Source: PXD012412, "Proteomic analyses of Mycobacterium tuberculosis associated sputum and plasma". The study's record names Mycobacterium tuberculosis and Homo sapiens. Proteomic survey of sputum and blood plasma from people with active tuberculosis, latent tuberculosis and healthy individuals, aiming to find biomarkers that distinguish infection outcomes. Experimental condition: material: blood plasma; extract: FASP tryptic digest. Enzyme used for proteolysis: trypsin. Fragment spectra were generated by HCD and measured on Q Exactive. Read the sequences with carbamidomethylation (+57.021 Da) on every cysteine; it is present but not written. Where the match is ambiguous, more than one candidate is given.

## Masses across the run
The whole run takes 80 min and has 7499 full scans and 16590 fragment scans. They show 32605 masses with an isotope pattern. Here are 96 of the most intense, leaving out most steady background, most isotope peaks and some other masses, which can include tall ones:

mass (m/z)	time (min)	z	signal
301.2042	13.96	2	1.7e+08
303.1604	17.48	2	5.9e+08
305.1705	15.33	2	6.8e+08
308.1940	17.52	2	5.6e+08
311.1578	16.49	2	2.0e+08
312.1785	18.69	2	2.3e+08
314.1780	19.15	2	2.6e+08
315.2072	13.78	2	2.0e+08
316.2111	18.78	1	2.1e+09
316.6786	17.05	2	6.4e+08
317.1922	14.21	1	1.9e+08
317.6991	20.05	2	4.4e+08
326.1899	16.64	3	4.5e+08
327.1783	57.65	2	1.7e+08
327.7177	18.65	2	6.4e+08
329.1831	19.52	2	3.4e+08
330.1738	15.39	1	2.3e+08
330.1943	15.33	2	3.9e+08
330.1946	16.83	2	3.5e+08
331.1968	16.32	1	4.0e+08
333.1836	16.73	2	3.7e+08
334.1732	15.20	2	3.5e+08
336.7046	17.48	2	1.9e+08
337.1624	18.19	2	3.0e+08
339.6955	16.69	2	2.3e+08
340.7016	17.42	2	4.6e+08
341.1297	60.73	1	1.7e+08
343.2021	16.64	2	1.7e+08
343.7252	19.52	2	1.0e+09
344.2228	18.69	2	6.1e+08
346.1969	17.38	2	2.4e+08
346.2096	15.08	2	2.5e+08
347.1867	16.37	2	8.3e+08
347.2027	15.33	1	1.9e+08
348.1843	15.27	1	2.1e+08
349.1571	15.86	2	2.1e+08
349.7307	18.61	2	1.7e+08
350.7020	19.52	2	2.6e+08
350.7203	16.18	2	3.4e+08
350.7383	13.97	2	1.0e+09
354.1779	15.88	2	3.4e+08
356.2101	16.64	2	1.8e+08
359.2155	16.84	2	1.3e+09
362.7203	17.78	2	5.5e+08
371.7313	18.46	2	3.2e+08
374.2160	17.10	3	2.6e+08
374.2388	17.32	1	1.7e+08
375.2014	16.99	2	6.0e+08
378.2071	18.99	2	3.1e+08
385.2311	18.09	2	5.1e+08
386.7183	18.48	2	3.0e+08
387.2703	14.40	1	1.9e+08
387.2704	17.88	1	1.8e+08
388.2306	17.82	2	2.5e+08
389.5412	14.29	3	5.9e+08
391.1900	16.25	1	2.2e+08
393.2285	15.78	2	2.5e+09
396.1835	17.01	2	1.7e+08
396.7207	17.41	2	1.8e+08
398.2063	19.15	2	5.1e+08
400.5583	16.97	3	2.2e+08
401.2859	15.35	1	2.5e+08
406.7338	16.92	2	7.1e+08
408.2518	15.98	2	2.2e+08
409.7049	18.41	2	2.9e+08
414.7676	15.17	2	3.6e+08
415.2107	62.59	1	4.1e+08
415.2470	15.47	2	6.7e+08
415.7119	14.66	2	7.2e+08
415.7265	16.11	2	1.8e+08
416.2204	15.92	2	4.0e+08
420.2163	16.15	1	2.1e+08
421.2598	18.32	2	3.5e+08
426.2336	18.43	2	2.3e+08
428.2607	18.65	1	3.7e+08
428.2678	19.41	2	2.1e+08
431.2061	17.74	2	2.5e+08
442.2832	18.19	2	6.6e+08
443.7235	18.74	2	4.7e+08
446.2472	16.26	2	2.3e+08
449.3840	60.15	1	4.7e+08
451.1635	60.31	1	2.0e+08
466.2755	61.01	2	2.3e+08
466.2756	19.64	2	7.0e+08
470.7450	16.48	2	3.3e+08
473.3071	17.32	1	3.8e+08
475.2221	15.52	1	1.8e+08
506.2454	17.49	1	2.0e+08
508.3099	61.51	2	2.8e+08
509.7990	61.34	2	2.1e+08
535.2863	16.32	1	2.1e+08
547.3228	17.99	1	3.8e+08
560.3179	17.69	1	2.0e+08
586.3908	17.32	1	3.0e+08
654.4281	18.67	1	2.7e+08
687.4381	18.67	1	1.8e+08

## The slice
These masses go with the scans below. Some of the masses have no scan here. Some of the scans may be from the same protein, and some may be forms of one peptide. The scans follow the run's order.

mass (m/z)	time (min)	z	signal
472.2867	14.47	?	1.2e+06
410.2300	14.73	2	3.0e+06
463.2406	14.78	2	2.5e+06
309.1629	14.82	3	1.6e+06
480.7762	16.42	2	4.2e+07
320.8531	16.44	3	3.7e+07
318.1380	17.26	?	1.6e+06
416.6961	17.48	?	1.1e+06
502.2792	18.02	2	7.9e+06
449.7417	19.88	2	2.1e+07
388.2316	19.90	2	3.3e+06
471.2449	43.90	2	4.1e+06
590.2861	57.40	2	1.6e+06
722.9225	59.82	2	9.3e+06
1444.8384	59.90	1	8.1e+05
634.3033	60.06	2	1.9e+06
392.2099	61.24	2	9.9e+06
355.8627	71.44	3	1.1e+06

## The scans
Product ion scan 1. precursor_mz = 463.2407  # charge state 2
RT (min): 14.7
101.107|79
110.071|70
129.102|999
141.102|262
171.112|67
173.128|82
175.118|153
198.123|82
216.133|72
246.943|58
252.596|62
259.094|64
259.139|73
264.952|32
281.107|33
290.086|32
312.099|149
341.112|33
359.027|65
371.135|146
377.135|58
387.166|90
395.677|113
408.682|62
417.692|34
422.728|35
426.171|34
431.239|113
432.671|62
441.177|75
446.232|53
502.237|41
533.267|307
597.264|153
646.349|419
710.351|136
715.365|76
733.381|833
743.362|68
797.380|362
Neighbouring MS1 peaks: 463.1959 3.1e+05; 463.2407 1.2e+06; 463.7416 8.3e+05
Hits:
#1 KSLSSM(ox)TR - 99%
Protein: Coagulation factor XII (F12, P00748)
Assigned peaks: y_1 = 175.118 | y_5 = 597.264 | y_6 = 710.351 | y_7 = 797.380 | b_2 = 216.133 | y_2-NH3 = 259.139 | y_4-CH4SO = 446.232 | y_5-CH4SO = 533.267 | y_6-CH4SO = 646.349 | y_7-CH4SO = 733.381 | b_2-H2O = 198.123 | a_1 = 101.107 | prec-CH4SO(2+) = 431.239

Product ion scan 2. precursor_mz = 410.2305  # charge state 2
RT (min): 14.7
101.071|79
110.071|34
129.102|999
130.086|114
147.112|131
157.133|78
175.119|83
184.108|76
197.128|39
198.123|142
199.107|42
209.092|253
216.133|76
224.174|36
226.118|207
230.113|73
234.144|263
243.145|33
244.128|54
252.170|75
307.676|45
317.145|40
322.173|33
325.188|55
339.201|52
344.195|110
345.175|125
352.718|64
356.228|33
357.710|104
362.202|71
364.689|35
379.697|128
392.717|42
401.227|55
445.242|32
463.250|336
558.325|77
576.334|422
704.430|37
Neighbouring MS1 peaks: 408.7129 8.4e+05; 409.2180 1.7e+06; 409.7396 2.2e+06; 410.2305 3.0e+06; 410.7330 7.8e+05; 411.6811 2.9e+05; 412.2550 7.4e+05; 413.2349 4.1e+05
Hits:
#1 N(deam)KLTQSK - 99%
Protein: Complement C3 (C3, P01024) (or a close relative)
Assigned peaks: y_1 = 147.112 | y_2 = 234.144 | y_3 = 362.202 | y_4 = 463.250 | y_5 = 576.334 | y_6 = 704.430 | y_6(2+) = 352.718 | b_2 = 244.128 | y_1-H2O = 129.102 | y_1-NH3 = 130.086 | y_3-H2O = 344.195 | y_3-NH3 = 345.175 | y_4-H2O = 445.242 | y_5-H2O = 558.325 | b_2-H2O = 226.118 | b_3-H2O = 339.201 | a_2 = 216.133 | prec-H2O(2+) = 401.227 | int(TQ) = 230.113 | int(TQS) = 317.145 | immonium Q = 101.071

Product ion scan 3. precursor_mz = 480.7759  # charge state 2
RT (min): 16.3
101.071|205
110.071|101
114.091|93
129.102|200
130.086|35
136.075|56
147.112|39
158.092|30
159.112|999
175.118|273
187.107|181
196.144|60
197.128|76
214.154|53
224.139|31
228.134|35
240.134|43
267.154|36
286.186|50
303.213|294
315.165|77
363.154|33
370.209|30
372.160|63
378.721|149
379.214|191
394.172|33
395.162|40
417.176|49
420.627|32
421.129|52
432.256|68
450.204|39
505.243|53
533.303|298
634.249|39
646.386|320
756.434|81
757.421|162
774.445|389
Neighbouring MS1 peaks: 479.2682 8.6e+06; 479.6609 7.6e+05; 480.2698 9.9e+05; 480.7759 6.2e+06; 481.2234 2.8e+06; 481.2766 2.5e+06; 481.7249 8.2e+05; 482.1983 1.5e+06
Hits:
#1 SVQLTEKR - 99%
Protein: Complement C3 (C3, P01024)
Assigned peaks: y_1 = 175.118 | y_2 = 303.213 | y_3 = 432.256 | y_4 = 533.303 | y_4(2+) = 267.154 | y_5 = 646.386 | y_6 = 774.445 | b_2 = 187.107 | b_3 = 315.165 | y_1-NH3 = 158.092 | y_2-NH3 = 286.186 | y_6-H2O = 756.434 | y_6-NH3 = 757.421 | y_6-H2O(2+) = 378.721 | y_6-NH3(2+) = 379.214 | a_2 = 159.112 | int(VQ) = 228.134 | immonium Q = 101.071

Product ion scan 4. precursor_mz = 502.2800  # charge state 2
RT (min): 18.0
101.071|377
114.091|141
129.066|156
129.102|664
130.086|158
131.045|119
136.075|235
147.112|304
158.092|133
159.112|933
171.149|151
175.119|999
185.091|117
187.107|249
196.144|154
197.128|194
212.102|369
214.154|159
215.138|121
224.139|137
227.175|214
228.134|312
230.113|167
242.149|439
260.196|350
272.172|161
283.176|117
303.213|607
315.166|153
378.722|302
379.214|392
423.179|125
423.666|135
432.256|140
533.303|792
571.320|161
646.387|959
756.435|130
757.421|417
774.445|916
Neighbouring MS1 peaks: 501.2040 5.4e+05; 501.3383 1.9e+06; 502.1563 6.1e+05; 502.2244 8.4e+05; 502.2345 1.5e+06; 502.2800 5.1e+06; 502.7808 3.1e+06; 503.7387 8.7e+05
Against scan 3, the neutral mass is about 43.01 Da heavier. The peaks in common include that scan's y_1, y_2, y_3, y_4, y_5 and y_6. Moved by the same mass: scan 3's b_2 to 230.113.
Hits:
#1 (carb)-SVQLTEKR - 90%
Protein: Complement C3 (C3, P01024)
Assigned peaks: y_1 = 175.119 | y_2 = 303.213 | y_3 = 432.256 | y_4 = 533.303 | y_5 = 646.387 | y_6 = 774.445 | b_1 = 131.045 | b_2 = 230.113 | y_1-NH3 = 158.092 | y_6-H2O = 756.435 | y_6-NH3 = 757.421 | y_6-H2O(2+) = 378.722 | y_6-NH3(2+) = 379.214 | b_2-H2O = 212.102 | int(LT-H2O) = 197.128 | int(QL-CO) = 214.154 | int(LT) = 215.138 | int(VQ) = 228.134 | int(QL) = 242.149 | immonium Q = 101.071

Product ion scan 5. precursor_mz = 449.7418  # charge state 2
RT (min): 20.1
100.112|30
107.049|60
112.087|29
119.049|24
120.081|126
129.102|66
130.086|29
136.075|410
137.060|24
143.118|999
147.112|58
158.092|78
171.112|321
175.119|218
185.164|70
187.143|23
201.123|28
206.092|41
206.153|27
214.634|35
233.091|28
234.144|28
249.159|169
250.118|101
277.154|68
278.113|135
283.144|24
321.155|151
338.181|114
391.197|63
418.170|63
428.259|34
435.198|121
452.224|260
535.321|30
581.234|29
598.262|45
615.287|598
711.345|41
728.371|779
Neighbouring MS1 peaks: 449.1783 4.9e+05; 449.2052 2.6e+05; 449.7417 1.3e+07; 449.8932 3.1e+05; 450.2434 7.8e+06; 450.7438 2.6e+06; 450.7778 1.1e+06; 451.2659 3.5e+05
Hits:
#1 AVLYNYR - 99%
Protein: Complement C3 (C3, P01024)
Assigned peaks: y_1 = 175.119 | y_2 = 338.181 | y_3 = 452.224 | y_4 = 615.287 | y_5 = 728.371 | b_2 = 171.112 | y_1-NH3 = 158.092 | y_2-NH3 = 321.155 | y_3-NH3 = 435.198 | y_4-NH3 = 598.262 | y_5-NH3 = 711.345 | a_2 = 143.118 | int(LY-CO) = 249.159 | int(YN-CO) = 250.118 | int(LY) = 277.154 | int(YN) = 278.113 | int(LYN) = 391.197 | immonium R-NH3 = 112.087 | immonium Y = 136.075

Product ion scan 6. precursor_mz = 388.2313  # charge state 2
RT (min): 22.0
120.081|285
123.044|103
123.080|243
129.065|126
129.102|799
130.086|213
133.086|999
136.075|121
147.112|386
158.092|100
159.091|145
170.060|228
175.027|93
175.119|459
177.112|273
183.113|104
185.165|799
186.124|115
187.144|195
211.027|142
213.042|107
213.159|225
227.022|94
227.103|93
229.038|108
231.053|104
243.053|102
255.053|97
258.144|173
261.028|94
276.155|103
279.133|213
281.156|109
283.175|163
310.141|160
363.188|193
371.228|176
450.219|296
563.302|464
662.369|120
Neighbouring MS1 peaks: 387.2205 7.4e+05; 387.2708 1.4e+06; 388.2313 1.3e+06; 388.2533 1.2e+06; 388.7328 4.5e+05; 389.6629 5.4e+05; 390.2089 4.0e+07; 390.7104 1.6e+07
Hits:
#1 LVLSSEK - 99%
Protein: Complement C3 (C3, P01024) (or a close relative)
Assigned peaks: y_1 = 147.112 | y_2 = 276.155 | y_3 = 363.188 | y_4 = 450.219 | y_5 = 563.302 | y_6 = 662.369 | b_2 = 213.159 | y_1-H2O = 129.102 | y_1-NH3 = 130.086 | y_2-H2O = 258.144 | a_2 = 185.165

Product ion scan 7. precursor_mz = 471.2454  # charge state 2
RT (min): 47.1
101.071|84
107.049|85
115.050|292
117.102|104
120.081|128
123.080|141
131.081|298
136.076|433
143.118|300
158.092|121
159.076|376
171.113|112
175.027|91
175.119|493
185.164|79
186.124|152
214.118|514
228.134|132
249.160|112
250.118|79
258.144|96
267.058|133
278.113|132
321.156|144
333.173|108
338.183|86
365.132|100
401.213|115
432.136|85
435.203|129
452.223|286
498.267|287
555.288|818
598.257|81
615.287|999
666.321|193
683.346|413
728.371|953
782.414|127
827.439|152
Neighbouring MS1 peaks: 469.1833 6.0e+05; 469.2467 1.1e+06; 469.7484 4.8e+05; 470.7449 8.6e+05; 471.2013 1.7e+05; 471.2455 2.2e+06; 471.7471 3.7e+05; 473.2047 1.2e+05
Against scan 5, the neutral mass is about 43.01 Da heavier. The peaks in common include scan 5's y_1, y_2, y_3, y_4 and y_5. Shifted by that mass: that scan's b_2 to 214.118.
Hits:
#1 (carb)-AVLYNYR - 90%
Protein: Complement C3 (C3, P01024)
Assigned peaks: y_1 = 175.119 | y_2 = 338.183 | y_3 = 452.223 | y_4 = 615.287 | y_5 = 728.371 | y_6 = 827.439 | b_1 = 115.050 | b_2 = 214.118 | y_1-NH3 = 158.092 | y_2-NH3 = 321.156 | y_4-NH3 = 598.257 | a_2 = 186.124 | int(YN-CO) = 250.118 | int(YN) = 278.113 | immonium Y = 136.076

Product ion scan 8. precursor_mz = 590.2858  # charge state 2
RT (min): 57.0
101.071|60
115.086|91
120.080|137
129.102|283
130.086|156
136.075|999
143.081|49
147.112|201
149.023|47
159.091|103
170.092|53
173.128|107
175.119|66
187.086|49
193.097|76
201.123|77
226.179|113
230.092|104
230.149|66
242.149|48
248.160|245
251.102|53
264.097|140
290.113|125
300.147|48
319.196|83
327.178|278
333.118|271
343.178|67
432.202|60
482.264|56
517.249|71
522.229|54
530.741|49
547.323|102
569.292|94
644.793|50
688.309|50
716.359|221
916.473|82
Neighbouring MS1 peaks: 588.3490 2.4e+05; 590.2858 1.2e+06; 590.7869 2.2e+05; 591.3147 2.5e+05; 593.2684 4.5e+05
Hits:
#1 (carb)-GYSIFSYATK - 80%
Protein: C-reactive protein (CRP, P02741), if the peptide is right
Assigned peaks: y_1 = 147.112 | y_2 = 248.160 | y_3 = 319.196 | y_4 = 482.264 | y_5 = 569.292 | y_6 = 716.359 | y_8 = 916.473 | b_2 = 264.097 | y_1-H2O = 129.102 | y_1-NH3 = 130.086 | y_2-H2O = 230.149 | b_3-H2O = 333.118 | int(SI-CO) = 173.128 | int(SI) = 201.123 | int(YS) = 251.102 | immonium F = 120.080 | immonium Y = 136.075

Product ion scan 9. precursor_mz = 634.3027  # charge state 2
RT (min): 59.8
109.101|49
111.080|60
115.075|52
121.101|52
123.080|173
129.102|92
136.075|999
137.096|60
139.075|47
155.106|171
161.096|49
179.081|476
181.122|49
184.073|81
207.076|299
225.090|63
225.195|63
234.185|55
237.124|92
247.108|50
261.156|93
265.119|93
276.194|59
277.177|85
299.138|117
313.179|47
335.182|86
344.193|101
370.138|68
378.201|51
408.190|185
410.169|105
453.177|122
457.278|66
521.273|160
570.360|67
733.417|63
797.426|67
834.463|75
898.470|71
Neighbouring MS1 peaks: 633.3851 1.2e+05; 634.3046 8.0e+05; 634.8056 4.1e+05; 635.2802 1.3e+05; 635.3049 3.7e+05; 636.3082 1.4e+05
Hits:
#1 (carb)-YYTYLIM(ox)NK - 90%
Protein: Complement C3 (C3, P01024)
Assigned peaks: y_2 = 261.156 | y_3 = 408.190 | y_4 = 521.273 | y_6 = 797.426 | y_7 = 898.470 | b_1 = 207.076 | b_2 = 370.138 | y_1-H2O = 129.102 | y_3-CH4SO = 344.193 | y_4-CH4SO = 457.278 | y_5-CH4SO = 570.360 | b_3-H2O = 453.177 | a_1 = 179.081 | int(YT-CO) = 237.124 | int(YT-H2O) = 247.108 | int(YT) = 265.119 | int(TYL) = 378.201 | immonium Y = 136.075

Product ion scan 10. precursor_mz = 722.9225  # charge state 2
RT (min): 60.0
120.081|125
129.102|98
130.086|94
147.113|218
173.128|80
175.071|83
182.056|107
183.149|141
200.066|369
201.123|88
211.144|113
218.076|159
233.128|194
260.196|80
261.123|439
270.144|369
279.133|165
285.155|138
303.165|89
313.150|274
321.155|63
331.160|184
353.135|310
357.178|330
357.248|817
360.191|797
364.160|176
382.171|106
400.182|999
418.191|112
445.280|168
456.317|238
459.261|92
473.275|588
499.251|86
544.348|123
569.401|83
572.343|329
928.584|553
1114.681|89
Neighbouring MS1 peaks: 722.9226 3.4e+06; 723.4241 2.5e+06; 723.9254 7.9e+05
Hits:
#1 (carb)-SSLSVPYVIVPLK - 85%
Protein: Complement C3 (C3, P01024)
Assigned peaks: y_1 = 147.113 | y_2 = 260.196 | y_3 = 357.248 | y_4 = 456.317 | y_5 = 569.401 | y_8 = 928.584 | y_10 = 1114.681 | b_2 = 218.076 | b_3 = 331.160 | b_4 = 418.191 | y_1-H2O = 129.102 | y_1-NH3 = 130.086 | b_2-H2O = 200.066 | b_3-H2O = 313.150 | b_4-H2O = 400.182 | b_5-H2O = 499.251 | a_3 = 303.165 | int(SL-CO) = 173.128 | int(PL-CO) = 183.149 | int(SL) = 201.123 | int(PL) = 211.144 | int(PY-CO) = 233.128 | int(PY) = 261.123 | int(VPY) = 360.191 | int(VPYV) = 459.261 | int(PYVI) = 473.275 | int(PYVIV) = 572.343

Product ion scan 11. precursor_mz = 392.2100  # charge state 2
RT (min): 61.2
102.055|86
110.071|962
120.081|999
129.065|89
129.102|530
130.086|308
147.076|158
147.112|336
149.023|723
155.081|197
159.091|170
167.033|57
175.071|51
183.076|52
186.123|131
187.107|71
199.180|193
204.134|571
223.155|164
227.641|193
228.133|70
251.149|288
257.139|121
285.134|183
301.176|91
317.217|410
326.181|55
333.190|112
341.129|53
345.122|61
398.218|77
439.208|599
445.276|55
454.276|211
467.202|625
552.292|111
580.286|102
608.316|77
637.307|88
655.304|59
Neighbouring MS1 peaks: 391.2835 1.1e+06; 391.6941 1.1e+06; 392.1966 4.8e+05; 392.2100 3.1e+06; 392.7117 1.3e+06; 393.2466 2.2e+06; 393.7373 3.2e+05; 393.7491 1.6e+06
Hits:
#1 (carb)-THGQIGK - 85%
Protein: Isoform 2 of B-cell lymphoma/leukemia 11B (BCL11B, Q9C0K0-2) (or a close relative)
Assigned peaks: y_1 = 147.112 | y_2 = 204.134 | y_3 = 317.217 | y_4 = 445.276 | b_4 = 467.202 | b_5 = 580.286 | b_6 = 637.307 | y_1-H2O = 129.102 | y_1-NH3 = 130.086 | y_2-H2O = 186.123 | y_2-NH3 = 187.107 | immonium H = 110.071

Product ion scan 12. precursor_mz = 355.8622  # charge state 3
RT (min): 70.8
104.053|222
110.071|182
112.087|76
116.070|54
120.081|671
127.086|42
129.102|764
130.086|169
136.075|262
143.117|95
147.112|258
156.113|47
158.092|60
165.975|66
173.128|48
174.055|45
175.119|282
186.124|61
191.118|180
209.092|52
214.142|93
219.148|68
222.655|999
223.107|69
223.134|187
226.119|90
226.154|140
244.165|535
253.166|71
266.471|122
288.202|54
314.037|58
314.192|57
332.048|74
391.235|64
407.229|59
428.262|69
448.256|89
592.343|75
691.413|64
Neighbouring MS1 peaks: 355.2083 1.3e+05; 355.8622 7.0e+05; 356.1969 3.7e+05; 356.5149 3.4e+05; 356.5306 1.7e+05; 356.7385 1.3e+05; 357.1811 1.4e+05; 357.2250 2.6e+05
Hits:
#1 MDKVGKYPK - 99%
Protein: Complement C3 (C3, P01024)
Assigned peaks: y_1 = 147.112 | y_2 = 244.165 | y_3 = 407.229 | y_5 = 592.343 | y_6 = 691.413 | y_1-H2O = 129.102 | y_1-NH3 = 130.086 | y_2-H2O = 226.154 | int(VGKY) = 448.256 | immonium M = 104.053 | immonium Y = 136.075

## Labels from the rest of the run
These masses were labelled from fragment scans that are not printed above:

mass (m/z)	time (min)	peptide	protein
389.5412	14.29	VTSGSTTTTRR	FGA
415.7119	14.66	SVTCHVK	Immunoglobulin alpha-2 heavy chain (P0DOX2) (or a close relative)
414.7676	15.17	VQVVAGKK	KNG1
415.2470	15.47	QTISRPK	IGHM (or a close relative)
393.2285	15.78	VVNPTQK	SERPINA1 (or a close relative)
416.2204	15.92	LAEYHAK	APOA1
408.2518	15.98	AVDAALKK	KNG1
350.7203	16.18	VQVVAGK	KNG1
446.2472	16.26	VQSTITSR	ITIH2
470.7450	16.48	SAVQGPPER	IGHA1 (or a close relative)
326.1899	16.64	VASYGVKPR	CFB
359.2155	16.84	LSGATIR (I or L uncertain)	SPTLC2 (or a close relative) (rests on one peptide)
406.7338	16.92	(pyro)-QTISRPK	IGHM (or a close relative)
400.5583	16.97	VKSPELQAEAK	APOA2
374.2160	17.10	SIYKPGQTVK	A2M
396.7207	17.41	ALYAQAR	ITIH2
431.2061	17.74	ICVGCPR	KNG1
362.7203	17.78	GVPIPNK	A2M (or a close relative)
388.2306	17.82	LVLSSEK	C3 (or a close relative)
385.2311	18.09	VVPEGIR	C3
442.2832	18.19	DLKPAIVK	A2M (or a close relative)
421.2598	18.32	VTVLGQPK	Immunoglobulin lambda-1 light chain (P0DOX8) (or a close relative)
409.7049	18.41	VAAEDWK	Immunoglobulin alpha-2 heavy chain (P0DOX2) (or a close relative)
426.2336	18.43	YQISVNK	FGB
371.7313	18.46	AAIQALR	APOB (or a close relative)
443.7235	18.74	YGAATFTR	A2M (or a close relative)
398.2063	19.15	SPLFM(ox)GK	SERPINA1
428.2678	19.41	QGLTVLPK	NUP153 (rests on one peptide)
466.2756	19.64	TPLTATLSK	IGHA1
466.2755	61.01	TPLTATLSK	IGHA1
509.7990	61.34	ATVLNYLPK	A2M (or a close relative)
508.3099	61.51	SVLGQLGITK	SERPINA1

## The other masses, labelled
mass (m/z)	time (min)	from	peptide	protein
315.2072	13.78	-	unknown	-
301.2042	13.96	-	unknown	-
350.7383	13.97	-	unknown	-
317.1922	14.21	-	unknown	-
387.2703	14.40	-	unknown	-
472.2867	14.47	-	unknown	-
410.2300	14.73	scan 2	N(deam)KLTQSK	C3 (or a close relative)
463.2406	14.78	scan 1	KSLSSM(ox)TR	F12
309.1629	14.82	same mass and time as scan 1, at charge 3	KSLSSM(ox)TR	F12
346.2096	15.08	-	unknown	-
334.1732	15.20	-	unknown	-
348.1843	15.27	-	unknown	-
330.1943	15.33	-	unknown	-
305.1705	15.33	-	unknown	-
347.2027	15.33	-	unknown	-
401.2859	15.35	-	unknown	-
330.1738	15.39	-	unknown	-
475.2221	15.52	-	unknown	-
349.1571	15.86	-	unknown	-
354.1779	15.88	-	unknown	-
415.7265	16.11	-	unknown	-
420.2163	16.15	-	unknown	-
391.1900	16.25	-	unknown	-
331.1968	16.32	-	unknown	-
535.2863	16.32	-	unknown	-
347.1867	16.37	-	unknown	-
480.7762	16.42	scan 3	SVQLTEKR	C3
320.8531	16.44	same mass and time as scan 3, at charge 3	SVQLTEKR	C3
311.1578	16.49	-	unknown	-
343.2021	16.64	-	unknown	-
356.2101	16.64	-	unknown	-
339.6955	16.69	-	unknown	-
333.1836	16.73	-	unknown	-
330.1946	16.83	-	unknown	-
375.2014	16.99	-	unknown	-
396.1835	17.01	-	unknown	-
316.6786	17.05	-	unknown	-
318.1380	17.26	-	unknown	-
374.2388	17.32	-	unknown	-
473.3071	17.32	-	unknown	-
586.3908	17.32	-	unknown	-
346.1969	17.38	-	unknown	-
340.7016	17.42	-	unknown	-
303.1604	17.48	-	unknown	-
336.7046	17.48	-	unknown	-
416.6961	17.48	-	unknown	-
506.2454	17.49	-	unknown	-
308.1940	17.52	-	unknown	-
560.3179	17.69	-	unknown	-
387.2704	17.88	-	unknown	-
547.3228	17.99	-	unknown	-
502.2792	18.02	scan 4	(carb)-SVQLTEKR	C3
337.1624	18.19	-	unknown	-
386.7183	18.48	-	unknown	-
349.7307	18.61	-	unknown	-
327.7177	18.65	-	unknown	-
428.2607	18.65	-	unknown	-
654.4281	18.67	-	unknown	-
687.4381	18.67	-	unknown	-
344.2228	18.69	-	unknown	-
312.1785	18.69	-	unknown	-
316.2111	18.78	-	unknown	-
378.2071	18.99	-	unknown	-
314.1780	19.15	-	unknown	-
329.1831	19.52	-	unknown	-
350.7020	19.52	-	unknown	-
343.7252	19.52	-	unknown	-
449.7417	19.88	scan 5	AVLYNYR	C3
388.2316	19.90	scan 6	LVLSSEK	C3 (or a close relative)
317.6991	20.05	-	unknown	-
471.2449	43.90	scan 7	(carb)-AVLYNYR	C3
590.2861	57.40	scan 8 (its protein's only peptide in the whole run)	(carb)-GYSIFSYATK (uncertain)	CRP, if the peptide is right (rests on one peptide)
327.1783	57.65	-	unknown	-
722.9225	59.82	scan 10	(carb)-SSLSVPYVIVPLK	C3
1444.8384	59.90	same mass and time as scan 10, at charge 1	(carb)-SSLSVPYVIVPLK	C3
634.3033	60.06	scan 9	(carb)-YYTYLIM(ox)NK	C3
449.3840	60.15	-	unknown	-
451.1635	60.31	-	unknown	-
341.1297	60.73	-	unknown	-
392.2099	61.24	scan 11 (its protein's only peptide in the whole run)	(carb)-THGQIGK	BCL11B (or a close relative) (rests on one peptide)
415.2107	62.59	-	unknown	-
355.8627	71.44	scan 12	MDKVGKYPK	C3

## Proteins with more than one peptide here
- Scans 2, 3, 4, 5, 6, 7, 9, 10 and 12: 7 peptides of Complement C3 (C3, P01024). These scans cover residues 67-73, 489-497, 609-615, 672-688, 849-855 and 892-904 of its 1663 residues. 2 of the peptides could also come from a close relative.